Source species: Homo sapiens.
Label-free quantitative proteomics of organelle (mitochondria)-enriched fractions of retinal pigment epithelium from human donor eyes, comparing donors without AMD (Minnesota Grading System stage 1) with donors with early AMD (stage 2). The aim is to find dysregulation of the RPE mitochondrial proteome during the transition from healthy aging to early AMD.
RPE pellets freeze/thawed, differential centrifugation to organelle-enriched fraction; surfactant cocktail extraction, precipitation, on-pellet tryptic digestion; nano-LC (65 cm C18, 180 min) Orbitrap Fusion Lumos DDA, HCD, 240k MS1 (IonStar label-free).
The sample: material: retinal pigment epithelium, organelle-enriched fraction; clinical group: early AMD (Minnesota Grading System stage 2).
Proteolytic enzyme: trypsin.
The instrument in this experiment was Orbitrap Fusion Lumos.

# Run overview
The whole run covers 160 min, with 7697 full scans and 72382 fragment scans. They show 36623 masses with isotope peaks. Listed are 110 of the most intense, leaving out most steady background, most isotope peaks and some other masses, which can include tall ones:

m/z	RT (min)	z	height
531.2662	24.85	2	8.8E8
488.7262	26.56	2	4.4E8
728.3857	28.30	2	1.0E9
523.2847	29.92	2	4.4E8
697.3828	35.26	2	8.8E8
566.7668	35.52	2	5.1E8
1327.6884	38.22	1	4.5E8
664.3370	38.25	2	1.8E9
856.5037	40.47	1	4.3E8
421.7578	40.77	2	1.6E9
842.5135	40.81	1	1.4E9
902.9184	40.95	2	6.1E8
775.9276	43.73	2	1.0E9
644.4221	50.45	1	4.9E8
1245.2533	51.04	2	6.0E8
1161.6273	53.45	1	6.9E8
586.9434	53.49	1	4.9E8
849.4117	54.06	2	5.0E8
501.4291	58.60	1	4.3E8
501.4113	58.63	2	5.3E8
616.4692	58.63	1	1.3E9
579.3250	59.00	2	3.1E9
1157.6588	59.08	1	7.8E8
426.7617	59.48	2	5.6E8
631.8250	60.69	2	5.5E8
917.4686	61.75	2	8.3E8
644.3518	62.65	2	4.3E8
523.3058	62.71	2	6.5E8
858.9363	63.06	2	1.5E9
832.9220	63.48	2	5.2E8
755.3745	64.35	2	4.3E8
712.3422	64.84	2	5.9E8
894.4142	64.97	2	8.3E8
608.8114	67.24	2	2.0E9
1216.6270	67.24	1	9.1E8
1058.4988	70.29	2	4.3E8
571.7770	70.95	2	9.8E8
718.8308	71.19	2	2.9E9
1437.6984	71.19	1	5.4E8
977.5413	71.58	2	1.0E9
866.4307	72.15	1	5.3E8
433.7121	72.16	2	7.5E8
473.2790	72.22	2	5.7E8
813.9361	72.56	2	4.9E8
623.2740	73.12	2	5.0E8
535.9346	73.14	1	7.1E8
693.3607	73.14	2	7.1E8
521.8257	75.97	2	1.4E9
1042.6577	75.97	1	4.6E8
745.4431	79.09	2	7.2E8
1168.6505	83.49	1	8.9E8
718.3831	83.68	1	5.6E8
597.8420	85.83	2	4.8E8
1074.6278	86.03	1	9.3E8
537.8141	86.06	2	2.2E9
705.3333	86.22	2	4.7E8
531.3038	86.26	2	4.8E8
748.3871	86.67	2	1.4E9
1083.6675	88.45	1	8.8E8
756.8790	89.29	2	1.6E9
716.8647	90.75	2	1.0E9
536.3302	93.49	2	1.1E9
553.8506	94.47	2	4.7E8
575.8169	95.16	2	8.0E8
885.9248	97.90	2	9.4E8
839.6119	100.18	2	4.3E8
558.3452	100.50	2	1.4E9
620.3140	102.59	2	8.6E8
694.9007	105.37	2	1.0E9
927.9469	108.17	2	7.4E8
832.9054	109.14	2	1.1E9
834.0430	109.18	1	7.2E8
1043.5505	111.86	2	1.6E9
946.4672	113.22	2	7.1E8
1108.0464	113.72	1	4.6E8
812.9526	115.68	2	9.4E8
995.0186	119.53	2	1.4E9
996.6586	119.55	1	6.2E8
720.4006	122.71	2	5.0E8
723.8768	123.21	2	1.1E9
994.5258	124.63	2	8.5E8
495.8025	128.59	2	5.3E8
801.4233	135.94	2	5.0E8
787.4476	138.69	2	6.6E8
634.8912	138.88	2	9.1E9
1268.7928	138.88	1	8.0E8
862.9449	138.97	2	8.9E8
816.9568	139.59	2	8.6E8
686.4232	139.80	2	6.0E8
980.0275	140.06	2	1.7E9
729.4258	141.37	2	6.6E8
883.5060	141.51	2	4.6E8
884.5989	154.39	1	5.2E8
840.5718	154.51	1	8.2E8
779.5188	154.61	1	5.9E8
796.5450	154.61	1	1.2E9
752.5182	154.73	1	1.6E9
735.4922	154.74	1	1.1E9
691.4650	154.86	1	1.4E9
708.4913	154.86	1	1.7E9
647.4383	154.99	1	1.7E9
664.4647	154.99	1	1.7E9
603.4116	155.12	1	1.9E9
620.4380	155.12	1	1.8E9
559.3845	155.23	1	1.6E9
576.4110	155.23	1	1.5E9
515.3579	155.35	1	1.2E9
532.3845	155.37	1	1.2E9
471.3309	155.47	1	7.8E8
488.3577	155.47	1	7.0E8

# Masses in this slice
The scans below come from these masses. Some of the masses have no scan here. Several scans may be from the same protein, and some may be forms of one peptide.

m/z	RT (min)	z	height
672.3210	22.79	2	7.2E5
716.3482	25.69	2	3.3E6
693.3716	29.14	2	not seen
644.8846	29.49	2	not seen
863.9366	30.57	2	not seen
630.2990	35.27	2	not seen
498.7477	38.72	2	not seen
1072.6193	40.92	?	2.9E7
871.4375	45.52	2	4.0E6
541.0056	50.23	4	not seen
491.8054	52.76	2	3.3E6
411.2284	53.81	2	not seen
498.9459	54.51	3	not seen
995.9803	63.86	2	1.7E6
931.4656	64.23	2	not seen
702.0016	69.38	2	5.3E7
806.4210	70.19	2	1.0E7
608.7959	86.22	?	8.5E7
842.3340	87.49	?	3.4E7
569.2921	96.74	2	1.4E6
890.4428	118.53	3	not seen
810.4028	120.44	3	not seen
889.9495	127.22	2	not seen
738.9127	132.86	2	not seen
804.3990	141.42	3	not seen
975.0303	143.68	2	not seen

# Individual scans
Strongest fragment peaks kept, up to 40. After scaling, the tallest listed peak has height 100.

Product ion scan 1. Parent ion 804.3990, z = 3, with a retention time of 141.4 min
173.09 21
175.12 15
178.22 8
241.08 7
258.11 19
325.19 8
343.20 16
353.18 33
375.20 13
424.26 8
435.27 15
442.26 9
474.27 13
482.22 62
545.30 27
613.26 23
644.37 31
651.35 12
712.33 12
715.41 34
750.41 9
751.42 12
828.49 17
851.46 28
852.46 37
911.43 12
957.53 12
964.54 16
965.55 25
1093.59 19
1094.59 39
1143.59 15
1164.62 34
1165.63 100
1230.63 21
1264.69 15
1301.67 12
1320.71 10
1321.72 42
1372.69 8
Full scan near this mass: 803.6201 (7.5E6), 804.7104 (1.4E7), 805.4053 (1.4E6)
Call: (pyro)-ELQEMVQAQAASGEELAVAVAER, 0.70
Source protein: Retinaldehyde-binding protein 1 (RLBP1, P12271), if the peptide is right
Matched peaks: 175.12 = y1, 258.11 = int(QE), 325.19 = a3, 353.18 = b3, 375.20 = y3, 474.27 = y4, 482.22 = b4, 545.30 = y5, 613.26 = b5, 644.37 = y6, 651.35 = y13^2+, 712.33 = b6, 715.41 = y7, 828.49 = y8, 911.43 = b8, 957.53 = y9, 1143.59 = y11, 1230.63 = y12, 1301.67 = y13, 1372.69 = y14

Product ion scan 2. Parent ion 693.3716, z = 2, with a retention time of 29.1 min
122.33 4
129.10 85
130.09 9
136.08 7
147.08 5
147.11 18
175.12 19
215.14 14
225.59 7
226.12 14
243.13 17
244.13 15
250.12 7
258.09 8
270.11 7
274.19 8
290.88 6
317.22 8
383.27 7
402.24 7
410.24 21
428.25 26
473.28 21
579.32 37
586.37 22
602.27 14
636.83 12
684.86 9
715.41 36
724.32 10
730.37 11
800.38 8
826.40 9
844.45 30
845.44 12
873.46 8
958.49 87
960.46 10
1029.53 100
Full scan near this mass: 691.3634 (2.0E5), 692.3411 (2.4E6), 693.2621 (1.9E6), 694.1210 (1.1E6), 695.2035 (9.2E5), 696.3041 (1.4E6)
Call: LDKANEEIAQVR, 0.99
Source protein: Transforming acidic coiled-coil-containing protein 1 (TACC1, O75410)
Matched peaks: 175.12 = y1, 215.14 = int(EI-28), 243.13 = int(EI), 244.13 = int(DK), 274.19 = y2, 402.24 = y3, 410.24 = b4-18, 428.25 = b4, 473.28 = y4, 579.32 = y10^2+, 586.37 = y5, 636.83 = y11^2+, 684.86 = parent-17^2+, 715.41 = y6, 800.38 = b7, 844.45 = y7, 958.49 = y8, 1029.53 = y9

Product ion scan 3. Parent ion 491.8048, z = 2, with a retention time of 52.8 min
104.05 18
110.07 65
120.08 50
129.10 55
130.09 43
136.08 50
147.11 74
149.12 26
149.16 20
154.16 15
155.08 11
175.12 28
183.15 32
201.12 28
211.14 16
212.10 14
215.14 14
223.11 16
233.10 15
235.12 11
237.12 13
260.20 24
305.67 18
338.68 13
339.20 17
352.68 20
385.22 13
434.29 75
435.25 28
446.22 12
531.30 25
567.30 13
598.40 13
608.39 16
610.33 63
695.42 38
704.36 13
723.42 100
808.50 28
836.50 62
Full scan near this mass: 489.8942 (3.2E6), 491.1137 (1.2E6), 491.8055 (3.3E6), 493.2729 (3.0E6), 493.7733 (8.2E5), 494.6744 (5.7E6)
Call: KQQPQLLK, 0.85
Source protein: Tyrosine-protein phosphatase non-receptor type 13 (PTPN13, Q12923)
Matched peaks: 129.10 = y1-18, 130.09 = y1-17, 147.11 = y1, 260.20 = y2, 305.67 = b5^2+, 339.20 = int(PQL), 385.22 = b3, 598.40 = y5, 610.33 = b5, 695.42 = a6, 723.42 = b6, 808.50 = a7, 836.50 = b7

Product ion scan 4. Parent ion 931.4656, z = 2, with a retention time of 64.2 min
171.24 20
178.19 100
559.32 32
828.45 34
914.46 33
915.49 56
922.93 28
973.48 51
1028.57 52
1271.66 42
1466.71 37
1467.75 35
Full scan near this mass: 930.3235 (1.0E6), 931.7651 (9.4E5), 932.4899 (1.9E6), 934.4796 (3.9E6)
Call: IYDAQNELSAATHLTSK, 0.90
Source protein: DCC-interacting protein 13-alpha (APPL1, Q9UKG1)
Matched peaks: 828.45 = y8, 915.49 = y9, 1028.57 = y10, 1271.66 = y12

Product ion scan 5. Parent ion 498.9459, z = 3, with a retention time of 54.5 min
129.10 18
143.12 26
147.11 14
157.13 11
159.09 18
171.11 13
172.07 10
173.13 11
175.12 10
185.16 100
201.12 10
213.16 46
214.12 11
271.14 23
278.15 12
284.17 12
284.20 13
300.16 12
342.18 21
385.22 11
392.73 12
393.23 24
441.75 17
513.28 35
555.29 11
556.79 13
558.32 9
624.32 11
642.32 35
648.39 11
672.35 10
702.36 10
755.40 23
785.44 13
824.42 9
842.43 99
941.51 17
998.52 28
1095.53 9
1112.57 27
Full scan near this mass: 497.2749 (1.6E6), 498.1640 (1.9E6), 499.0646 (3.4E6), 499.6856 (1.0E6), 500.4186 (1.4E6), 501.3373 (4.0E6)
Call: VLAVNGVSLEGATHK, 0.99
Source protein: Tyrosine-protein phosphatase non-receptor type 13 (PTPN13, Q12923)
Matched peaks: 129.10 = y1-18, 143.12 = int(AV-28), 147.11 = y1, 171.11 = int(AV), 172.07 = int(NG), 173.13 = int(SL-28), 185.16 = a2, 201.12 = int(SL), 213.16 = b2, 214.12 = int(VN), 271.14 = int(VNG), 284.17 = y2, 284.20 = b3, 300.16 = int(LEG), 342.18 = int(AVNG), 385.22 = y3, 513.28 = y5, 556.79 = y11^2+, 624.32 = y6-18, 642.32 = y6, 755.40 = y7, 824.42 = y8-18, 842.43 = y8, 941.51 = y9, 998.52 = y10, 1095.53 = y11-17, 1112.57 = y11

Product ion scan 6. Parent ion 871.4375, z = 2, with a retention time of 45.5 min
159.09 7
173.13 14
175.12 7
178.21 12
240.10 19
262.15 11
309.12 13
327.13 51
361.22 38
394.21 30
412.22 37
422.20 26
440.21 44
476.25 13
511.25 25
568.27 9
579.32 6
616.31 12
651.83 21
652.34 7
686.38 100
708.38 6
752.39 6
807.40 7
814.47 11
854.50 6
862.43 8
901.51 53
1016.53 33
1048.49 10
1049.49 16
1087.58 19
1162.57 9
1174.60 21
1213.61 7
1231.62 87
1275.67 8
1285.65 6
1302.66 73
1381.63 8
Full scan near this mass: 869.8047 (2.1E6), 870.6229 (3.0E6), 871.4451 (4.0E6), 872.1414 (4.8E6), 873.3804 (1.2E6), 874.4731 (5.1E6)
Call: (pyro)-QQSIAGSADSKPIDVSR, 0.99
Source protein: Aminoacyl tRNA synthase complex-interacting multifunctional protein 1 (AIMP1, Q12904)
Matched peaks: 175.12 = y1, 240.10 = b2, 262.15 = y2, 309.12 = b3-18, 327.13 = b3, 361.22 = y3, 412.22 = a4, 422.20 = b4-18, 440.21 = b4, 476.25 = y4, 511.25 = b5, 568.27 = b6, 616.31 = y12^2+, 651.83 = y13^2+, 686.38 = y6, 708.38 = y14^2+, 807.40 = y16-17^2+, 814.47 = y7, 862.43 = parent-18^2+, 901.51 = y8, 1016.53 = y9, 1087.58 = y10, 1174.60 = y11, 1213.61 = y12-18, 1231.62 = y12, 1285.65 = y13-17, 1302.66 = y13

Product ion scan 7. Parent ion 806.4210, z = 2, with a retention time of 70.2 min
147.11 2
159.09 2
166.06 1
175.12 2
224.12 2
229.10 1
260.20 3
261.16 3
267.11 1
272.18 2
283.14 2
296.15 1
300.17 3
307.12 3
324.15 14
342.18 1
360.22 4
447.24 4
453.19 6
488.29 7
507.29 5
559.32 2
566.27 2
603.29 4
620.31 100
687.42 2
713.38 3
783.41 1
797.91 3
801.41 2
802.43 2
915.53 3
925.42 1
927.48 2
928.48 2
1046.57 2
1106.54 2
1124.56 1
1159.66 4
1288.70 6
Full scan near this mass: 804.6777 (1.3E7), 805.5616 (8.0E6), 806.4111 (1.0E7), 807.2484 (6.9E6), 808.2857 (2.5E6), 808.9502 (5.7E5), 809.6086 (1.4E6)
Call: WAFTPLHEAAQKGR, 0.90
Source protein: Poly [ADP-ribose] polymerase tankyrase-1 (TNKS, O95271) (or a close relative)
Matched peaks: 159.09 = imm. W, 175.12 = y1, 488.29 = y4, 559.32 = y5, 603.29 = b5, 713.38 = y13^2+, 797.91 = parent-17^2+, 1106.54 = b10-18, 1124.56 = b10

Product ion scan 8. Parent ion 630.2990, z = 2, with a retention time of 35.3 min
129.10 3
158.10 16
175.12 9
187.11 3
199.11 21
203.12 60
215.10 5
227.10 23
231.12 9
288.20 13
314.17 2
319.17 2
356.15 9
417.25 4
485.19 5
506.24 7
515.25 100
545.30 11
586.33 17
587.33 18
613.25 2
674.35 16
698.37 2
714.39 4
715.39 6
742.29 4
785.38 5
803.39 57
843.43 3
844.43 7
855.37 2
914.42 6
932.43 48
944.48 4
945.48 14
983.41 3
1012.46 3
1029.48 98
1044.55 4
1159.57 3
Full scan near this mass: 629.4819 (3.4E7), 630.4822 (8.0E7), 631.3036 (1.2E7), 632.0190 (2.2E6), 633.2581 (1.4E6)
Call: MVPEEEQELR, 0.99
Source protein: Retinaldehyde-binding protein 1 (RLBP1, P12271)
Matched peaks: 175.12 = y1, 199.11 = int(PE-28), 203.12 = a2, 227.10 = int(PE), 231.12 = b2, 288.20 = y2, 356.15 = int(PEE), 417.25 = y3, 485.19 = int(PEEE), 506.24 = y8-18^2+, 515.25 = y8^2+, 545.30 = y4, 613.25 = int(PEEEQ), 674.35 = y5, 742.29 = int(PEEEQE), 785.38 = y6-18, 803.39 = y6, 914.42 = y7-18, 932.43 = y7, 1012.46 = y8-17, 1029.48 = y8
Further peaks fit a co-eluting peptide: VDVTEQPGLSGR (2+), giving 215.10 = b2, 314.17 = b3, 319.17 = y3, 586.33 = y6, 714.39 = y7, 843.43 = y8, 944.48 = y9

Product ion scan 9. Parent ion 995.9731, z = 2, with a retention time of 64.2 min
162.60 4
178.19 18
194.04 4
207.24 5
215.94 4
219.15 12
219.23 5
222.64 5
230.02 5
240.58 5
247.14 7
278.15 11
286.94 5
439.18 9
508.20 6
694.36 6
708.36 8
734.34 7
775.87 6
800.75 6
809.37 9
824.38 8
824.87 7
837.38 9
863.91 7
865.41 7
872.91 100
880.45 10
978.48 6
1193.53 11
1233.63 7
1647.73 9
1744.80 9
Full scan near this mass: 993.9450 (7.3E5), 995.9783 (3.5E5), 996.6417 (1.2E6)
Call: VFPPDEIEQVSNKDDMK, 0.90
Source protein: Mitochondrial carrier homolog 1 (MTCH1, Q9NZJ7)
Matched peaks: 219.15 = a2, 247.14 = b2, 278.15 = y2, 439.18 = int(PPDE), 508.20 = y4, 824.38 = y14^2+, 837.38 = y7, 872.91 = y15^2+, 1193.53 = y10, 1744.80 = y15

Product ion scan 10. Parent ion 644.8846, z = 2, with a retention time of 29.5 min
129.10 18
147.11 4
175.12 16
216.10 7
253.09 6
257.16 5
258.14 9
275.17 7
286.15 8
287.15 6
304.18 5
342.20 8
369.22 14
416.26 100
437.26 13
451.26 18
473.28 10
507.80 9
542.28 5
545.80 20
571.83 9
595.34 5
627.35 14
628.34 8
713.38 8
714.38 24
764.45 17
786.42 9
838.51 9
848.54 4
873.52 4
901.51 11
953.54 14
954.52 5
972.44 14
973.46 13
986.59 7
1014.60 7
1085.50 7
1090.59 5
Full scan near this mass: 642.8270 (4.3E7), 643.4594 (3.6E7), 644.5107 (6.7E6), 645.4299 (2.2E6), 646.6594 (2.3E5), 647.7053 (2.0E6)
Call: FRHPLLHIQK, 0.99
Source protein: Endoplasmic reticulum resident protein 44 (ERP44, Q9BS26)
Matched peaks: 129.10 = y1-18, 147.11 = y1, 257.16 = y2-18, 258.14 = y2-17, 275.17 = y2, 287.15 = b2-17, 304.18 = b2, 416.26 = y7-17^2+, 451.26 = b7^2+, 507.80 = b8^2+, 571.83 = b9^2+, 764.45 = b6, 848.54 = y7, 873.52 = a7, 901.51 = b7, 1014.60 = b8

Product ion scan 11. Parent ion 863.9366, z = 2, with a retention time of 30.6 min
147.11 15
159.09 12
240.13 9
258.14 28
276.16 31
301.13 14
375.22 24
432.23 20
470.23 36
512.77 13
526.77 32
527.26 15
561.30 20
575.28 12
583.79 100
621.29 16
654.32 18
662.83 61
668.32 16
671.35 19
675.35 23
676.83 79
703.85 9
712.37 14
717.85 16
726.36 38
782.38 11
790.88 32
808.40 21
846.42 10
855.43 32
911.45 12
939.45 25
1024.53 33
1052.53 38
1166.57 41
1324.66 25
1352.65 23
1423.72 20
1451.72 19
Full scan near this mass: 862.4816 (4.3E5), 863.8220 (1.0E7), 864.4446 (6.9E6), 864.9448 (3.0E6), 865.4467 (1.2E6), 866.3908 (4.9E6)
Call: RKEQEHMINWVEK, 0.99
Source protein: ATP synthase peripheral stalk subunit b, mitochondrial (ATP5PB, P24539)
Matched peaks: 147.11 = y1, 159.09 = imm. W, 258.14 = y2-18, 276.16 = y2, 301.13 = int(NW), 375.22 = y3, 470.23 = b7^2+, 526.77 = b8^2+, 561.30 = y4, 575.28 = b9-17^2+, 583.79 = b9^2+, 654.32 = b5-17, 668.32 = b10-17^2+, 671.35 = b5, 675.35 = y5, 676.83 = b10^2+, 717.85 = b11-17^2+, 726.36 = b11^2+, 782.38 = b12-17^2+, 790.88 = b12^2+, 808.40 = b6, 855.43 = parent-17^2+, 911.45 = a7, 939.45 = b7, 1024.53 = a8, 1052.53 = b8, 1166.57 = b9, 1324.66 = a10, 1352.65 = b10, 1423.72 = a11, 1451.72 = b11

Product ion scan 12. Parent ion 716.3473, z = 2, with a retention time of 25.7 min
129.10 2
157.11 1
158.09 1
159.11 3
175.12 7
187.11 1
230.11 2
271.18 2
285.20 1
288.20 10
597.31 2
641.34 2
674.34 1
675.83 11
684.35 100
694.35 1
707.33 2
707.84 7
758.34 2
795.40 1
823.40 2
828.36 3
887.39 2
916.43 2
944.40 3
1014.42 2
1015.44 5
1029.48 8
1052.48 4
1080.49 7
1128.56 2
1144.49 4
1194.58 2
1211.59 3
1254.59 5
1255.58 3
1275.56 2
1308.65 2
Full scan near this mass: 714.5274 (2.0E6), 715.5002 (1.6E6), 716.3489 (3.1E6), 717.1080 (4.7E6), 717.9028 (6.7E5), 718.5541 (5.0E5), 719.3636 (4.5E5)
Compared with scan 8, the neutral mass is about 172.10 Da heavier. Recurring here: that scan's y1, y2, y5 and y8.
Call: RM(ox)VPEEEQELR, 0.99
Source protein: Retinaldehyde-binding protein 1 (RLBP1, P12271)
Matched peaks: 157.11 = y1-18, 158.09 = y1-17, 175.12 = y1, 271.18 = y2-17, 288.20 = y2, 674.34 = y5, 684.35 = parent-64^2+, 694.35 = b6-64, 707.33 = parent-18^2+, 707.84 = parent-17^2+, 758.34 = b6, 887.39 = b7, 1015.44 = b8, 1029.48 = y8, 1080.49 = b9-64, 1128.56 = y9, 1144.49 = b9, 1211.59 = y10-64, 1275.56 = y10

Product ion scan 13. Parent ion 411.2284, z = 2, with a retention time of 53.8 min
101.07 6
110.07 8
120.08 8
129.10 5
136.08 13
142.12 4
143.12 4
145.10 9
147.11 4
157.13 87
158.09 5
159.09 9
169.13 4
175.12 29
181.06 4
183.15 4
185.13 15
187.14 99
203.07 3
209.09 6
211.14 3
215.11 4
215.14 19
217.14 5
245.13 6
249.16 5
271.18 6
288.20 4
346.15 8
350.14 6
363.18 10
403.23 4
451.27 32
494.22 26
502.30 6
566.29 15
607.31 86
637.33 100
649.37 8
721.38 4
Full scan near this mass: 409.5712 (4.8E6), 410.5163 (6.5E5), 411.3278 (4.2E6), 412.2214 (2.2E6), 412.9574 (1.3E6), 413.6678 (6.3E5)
Call: ALADYIR, 0.70; else AIADYLR, 0.30
I/L variants: identical fragment masses.
Source protein: Endoplasmic reticulum resident protein 44 (ERP44, Q9BS26) (or a close relative)
Matched peaks (best match): 136.08 = imm. Y, 157.13 = a2, 158.09 = y1-17, 175.12 = y1, 185.13 = b2, 271.18 = y2-17, 288.20 = y2, 350.14 = int(ADY), 451.27 = y3, 566.29 = y4, 637.33 = y5

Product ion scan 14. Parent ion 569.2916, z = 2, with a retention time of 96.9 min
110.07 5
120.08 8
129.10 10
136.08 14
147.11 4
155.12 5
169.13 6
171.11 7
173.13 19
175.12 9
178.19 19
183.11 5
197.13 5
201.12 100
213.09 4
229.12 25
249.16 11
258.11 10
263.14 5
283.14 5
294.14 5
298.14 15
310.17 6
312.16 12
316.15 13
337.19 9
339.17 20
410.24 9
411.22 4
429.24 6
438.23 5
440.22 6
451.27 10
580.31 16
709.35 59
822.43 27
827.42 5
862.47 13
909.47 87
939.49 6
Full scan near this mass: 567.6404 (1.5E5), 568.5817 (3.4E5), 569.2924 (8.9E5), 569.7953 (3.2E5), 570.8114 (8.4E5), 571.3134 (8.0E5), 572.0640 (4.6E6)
Call: DLSIEEYIR, 0.99
Source protein: Probable arginine--tRNA ligase, mitochondrial (RARS2, Q5T160)
Matched peaks: 136.08 = imm. Y, 175.12 = y1, 201.12 = a2, 229.12 = b2, 298.14 = b3-18, 316.15 = b3, 411.22 = b4-18, 451.27 = y3, 580.31 = y4, 709.35 = y5, 822.43 = y6, 909.47 = y7

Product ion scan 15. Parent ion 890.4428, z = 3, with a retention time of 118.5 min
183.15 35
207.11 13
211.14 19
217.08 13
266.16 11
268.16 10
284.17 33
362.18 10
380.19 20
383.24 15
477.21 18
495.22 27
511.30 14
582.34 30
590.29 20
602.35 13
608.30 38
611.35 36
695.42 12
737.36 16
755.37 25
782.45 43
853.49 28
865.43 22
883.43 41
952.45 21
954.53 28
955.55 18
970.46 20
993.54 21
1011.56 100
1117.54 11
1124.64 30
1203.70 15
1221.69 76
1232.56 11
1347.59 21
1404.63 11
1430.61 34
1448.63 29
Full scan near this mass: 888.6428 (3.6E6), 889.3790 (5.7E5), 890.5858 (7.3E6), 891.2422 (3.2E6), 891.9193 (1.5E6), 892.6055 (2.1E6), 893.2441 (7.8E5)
Call: EIHDLFQSFDDTPLGTASLAQVHK, 0.99
Source protein: AarF domain-containing protein kinase 1 (ADCK1, Q86TW2)
Matched peaks: 183.15 = int(PL-28), 211.14 = int(PL), 217.08 = int(DT), 266.16 = y2-18, 268.16 = int(PLG), 284.17 = y2, 362.18 = b3-18, 380.19 = b3, 383.24 = y3, 477.21 = b4-18, 495.22 = b4, 511.30 = y4, 582.34 = y5, 590.29 = b5-18, 602.35 = y12-18^2+, 608.30 = b5, 611.35 = y12^2+, 695.42 = y6, 737.36 = b6-18, 755.37 = b6, 782.45 = y7, 853.49 = y8, 865.43 = b7-18, 883.43 = b7, 952.45 = b8-18, 954.53 = y9, 970.46 = b8, 993.54 = y10-18, 1011.56 = y10, 1117.54 = b9, 1124.64 = y11, 1203.70 = y12-18, 1221.69 = y12, 1232.56 = b10, 1347.59 = b11, 1430.61 = b12-18, 1448.63 = b12

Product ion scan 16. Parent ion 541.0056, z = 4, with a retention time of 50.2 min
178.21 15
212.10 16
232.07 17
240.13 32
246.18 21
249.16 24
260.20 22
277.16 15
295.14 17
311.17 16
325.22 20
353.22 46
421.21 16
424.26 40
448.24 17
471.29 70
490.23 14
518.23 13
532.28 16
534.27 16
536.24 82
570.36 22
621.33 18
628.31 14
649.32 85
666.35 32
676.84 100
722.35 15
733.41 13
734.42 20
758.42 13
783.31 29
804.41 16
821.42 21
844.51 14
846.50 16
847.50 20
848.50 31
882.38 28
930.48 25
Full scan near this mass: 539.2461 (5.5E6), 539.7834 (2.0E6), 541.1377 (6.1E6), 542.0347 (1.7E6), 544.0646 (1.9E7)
Call: KYEDIC(cam)PSTHNMDVPNIK, 0.99
Source protein: Eukaryotic translation initiation factor 5A-1 (EIF5A, P63241) (or a close relative)
Matched peaks: 212.10 = int(PN), 260.20 = y2, 421.21 = b3, 424.26 = int(VPNI), 471.29 = y4, 518.23 = b4-18, 534.27 = y9^2+, 536.24 = b4, 570.36 = y5, 621.33 = a5, 628.31 = y11^2+, 649.32 = b5, 676.84 = y12^2+, 930.48 = y8

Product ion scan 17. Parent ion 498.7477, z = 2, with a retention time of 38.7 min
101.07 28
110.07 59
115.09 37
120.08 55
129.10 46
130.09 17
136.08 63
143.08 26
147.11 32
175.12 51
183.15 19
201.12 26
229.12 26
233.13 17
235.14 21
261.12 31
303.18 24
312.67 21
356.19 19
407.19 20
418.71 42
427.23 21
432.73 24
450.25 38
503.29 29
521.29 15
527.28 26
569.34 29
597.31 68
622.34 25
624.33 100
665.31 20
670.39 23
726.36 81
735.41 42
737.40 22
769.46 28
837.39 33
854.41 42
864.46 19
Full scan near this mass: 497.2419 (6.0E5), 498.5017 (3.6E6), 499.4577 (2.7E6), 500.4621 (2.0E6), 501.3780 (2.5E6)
Call: AAQEFFQR, 0.99
Source protein: Probable arginine--tRNA ligase, mitochondrial (RARS2, Q5T160)
Matched peaks: 101.07 = imm. Q, 115.09 = a2, 120.08 = imm. F, 143.08 = b2, 175.12 = y1, 303.18 = y2, 418.71 = y6-18^2+, 450.25 = y3, 597.31 = y4, 726.36 = y5, 837.39 = y6-17, 854.41 = y6

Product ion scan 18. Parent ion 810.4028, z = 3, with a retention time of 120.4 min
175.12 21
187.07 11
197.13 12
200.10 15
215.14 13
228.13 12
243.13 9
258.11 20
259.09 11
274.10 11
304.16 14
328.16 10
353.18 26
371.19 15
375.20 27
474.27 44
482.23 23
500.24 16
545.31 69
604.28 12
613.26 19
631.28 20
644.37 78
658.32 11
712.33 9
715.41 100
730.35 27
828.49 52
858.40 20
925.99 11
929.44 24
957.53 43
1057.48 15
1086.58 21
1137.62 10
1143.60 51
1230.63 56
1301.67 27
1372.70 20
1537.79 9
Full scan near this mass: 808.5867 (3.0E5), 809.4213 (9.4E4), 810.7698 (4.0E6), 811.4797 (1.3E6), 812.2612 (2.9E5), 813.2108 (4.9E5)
Call: ELQEMVQAQAASGEELAVAVAER, 0.99
Source protein: Retinaldehyde-binding protein 1 (RLBP1, P12271)
Matched peaks: 175.12 = y1, 187.07 = int(GE), 200.10 = int(QA), 215.14 = a2, 228.13 = int(VQ), 243.13 = b2, 258.11 = int(QE), 259.09 = int(EE), 274.10 = int(SGE), 304.16 = y2, 328.16 = int(QAQ), 353.18 = b3-18, 371.19 = b3, 375.20 = y3, 474.27 = y4, 482.23 = b4-18, 500.24 = b4, 545.31 = y5, 613.26 = b5-18, 631.28 = b5, 644.37 = y6, 712.33 = b6-18, 715.41 = y7, 730.35 = b6, 828.49 = y8, 858.40 = b7, 929.44 = b8, 957.53 = y9, 1086.58 = y10, 1143.60 = y11, 1230.63 = y12, 1301.67 = y13, 1372.70 = y14

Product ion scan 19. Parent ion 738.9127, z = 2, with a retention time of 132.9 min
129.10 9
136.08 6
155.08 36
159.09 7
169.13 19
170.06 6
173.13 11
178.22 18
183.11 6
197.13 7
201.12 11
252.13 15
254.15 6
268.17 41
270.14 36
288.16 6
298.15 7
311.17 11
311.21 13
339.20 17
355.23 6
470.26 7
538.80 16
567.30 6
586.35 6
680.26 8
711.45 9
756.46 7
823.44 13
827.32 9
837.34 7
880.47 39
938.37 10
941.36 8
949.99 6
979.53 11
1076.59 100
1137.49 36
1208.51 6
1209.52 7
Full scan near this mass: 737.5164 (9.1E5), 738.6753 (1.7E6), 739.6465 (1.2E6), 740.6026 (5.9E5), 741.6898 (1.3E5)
Call: LSSLPVGPSFLGFR, 0.90
Source protein: Constitutive coactivator of PPAR-gamma-like protein 2 (FAM120C, Q9NX05)
Matched peaks: 155.08 = int(GP), 169.13 = int(PV-28), 173.13 = a2, 183.11 = b2-18, 197.13 = int(PV), 201.12 = b2, 270.14 = b3-18, 288.16 = b3, 538.80 = y10^2+, 823.44 = y7, 880.47 = y8, 979.53 = y9, 1076.59 = y10

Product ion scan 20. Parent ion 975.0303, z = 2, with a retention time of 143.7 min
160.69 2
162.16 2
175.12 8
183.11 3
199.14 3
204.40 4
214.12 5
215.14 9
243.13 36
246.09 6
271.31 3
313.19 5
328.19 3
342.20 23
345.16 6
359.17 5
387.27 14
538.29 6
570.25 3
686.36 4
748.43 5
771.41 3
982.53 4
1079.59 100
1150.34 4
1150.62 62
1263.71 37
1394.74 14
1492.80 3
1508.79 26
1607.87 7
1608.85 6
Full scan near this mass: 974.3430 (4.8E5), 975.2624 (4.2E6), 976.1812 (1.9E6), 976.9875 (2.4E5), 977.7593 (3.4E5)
Call: IEVVNMLAPYAVFDIVR, 0.99
Source protein: Erlin-1 (ERLIN1, O75477)
Matched peaks: 175.12 = y1, 199.14 = int(VV), 214.12 = int(VN), 215.14 = a2, 243.13 = b2, 246.09 = int(NM), 313.19 = int(VVN), 328.19 = int(EVV), 342.20 = b3, 345.16 = int(VNM), 359.17 = int(NML), 387.27 = y3, 538.29 = b5-17, 686.36 = b6, 748.43 = y6, 982.53 = y8, 1079.59 = y9, 1150.62 = y10, 1263.71 = y11, 1394.74 = y12, 1508.79 = y13, 1607.87 = y14

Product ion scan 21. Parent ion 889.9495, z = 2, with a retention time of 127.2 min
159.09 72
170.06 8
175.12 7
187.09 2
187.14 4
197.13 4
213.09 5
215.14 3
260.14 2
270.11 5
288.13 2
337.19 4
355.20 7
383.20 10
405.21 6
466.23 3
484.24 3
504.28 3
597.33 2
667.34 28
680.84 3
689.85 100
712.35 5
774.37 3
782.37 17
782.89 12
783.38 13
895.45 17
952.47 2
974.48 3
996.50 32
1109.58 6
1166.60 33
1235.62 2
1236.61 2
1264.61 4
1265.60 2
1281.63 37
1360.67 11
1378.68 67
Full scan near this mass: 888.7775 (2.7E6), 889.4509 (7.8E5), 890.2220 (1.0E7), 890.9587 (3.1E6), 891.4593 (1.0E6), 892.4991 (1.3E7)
Call: ITWPN(deam)GLTLDYVTER, 0.99
Source protein: Prolow-density lipoprotein receptor-related protein 1 (LRP1, Q07954)
Matched peaks: 159.09 = imm. W, 175.12 = y1, 187.14 = a2, 197.13 = b2-18, 213.09 = int(PN(deam)), 215.14 = b2, 260.14 = int(TW-28), 270.11 = int(PN(deam)G), 288.13 = int(TW), 405.21 = y3, 484.24 = int(PN(deam)GLT), 504.28 = y4, 597.33 = int(PN(deam)GLTL), 667.34 = y5, 680.84 = y12-18^2+, 689.85 = y12^2+, 774.37 = y13-17^2+, 782.37 = y6, 782.89 = y13^2+, 783.38 = y13^2+ M+1, 895.45 = y7, 996.50 = y8, 1109.58 = y9, 1166.60 = y10, 1264.61 = y11-17, 1281.63 = y11, 1360.67 = y12-18, 1378.68 = y12

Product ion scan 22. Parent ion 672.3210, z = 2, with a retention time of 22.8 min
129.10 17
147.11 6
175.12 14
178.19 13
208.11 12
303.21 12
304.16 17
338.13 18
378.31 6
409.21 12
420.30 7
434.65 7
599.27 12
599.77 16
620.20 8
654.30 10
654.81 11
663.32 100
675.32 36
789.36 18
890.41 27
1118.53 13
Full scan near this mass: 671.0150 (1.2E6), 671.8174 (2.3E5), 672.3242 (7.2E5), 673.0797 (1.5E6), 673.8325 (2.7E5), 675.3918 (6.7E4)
Call: QPEVTNPC(cam)DRK, 0.99
Source protein: Prolow-density lipoprotein receptor-related protein 1 (LRP1, Q07954)
Matched peaks: 129.10 = y1-18, 147.11 = y1, 208.11 = b2-18, 303.21 = y2, 338.13 = b3-17, 599.27 = b10^2+, 599.77 = y10-17^2+, 663.32 = parent-18^2+, 675.32 = y5, 789.36 = y6, 890.41 = y7, 1118.53 = y9

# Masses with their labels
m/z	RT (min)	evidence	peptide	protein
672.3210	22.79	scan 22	QPEVTNPC(cam)DRK	LRP1
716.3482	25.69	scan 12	RM(ox)VPEEEQELR	RLBP1
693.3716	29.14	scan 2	LDKANEEIAQVR	TACC1
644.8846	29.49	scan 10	FRHPLLHIQK	ERP44
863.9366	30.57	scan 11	RKEQEHMINWVEK	ATP5PB
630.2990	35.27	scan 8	MVPEEEQELR	RLBP1
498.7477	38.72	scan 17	AAQEFFQR	RARS2
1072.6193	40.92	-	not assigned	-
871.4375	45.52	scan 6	(pyro)-QQSIAGSADSKPIDVSR	AIMP1
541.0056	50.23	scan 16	KYEDIC(cam)PSTHNMDVPNIK	EIF5A (or a close relative)
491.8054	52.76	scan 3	KQQPQLLK	PTPN13
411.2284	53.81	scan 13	ALADYIR (I or L uncertain)	ERP44 (or a close relative)
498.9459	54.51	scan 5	VLAVNGVSLEGATHK	PTPN13
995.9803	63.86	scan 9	VFPPDEIEQVSNKDDMK	MTCH1
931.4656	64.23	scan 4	IYDAQNELSAATHLTSK	APPL1
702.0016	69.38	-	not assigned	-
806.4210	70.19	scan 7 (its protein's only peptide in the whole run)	WAFTPLHEAAQKGR	TNKS (or a close relative) (rests on one peptide)
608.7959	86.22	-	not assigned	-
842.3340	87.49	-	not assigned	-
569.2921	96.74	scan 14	DLSIEEYIR	RARS2
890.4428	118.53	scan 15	EIHDLFQSFDDTPLGTASLAQVHK	ADCK1
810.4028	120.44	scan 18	ELQEMVQAQAASGEELAVAVAER	RLBP1
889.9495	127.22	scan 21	ITWPN(deam)GLTLDYVTER	LRP1
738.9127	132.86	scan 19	LSSLPVGPSFLGFR	FAM120C
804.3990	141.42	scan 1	(pyro)-ELQEMVQAQAASGEELAVAVAER (uncertain)	RLBP1, if the peptide is right
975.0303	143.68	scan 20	IEVVNMLAPYAVFDIVR	ERLIN1

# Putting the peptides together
- Scans 3 and 5: 2 peptides of Tyrosine-protein phosphatase non-receptor type 13 (PTPN13, Q12923). These scans cover residues 1418-1432 and 2478-2485 of its 2485 residues.
- Scans 8, 12 and 18: 3 peptides of Retinaldehyde-binding protein 1 (RLBP1, P12271). These scans cover residues 9-19 and 65-87 of its 317 residues. Scan 1 may belong here too.
- Scans 10 and 13: 2 peptides of Endoplasmic reticulum resident protein 44 (ERP44, Q9BS26). These scans cover residues 131-137 and 304-313 of its 406 residues. 1 of the peptides could also come from a close relative.
- Scans 14 and 17: 2 peptides of Probable arginine--tRNA ligase, mitochondrial (RARS2, Q5T160). These scans cover residues 222-229 and 246-254 of its 578 residues.
- Scans 21 and 22: 2 peptides of Prolow-density lipoprotein receptor-related protein 1 (LRP1, Q07954). These scans cover residues 3188-3202 and 4144-4154 of its 4544 residues.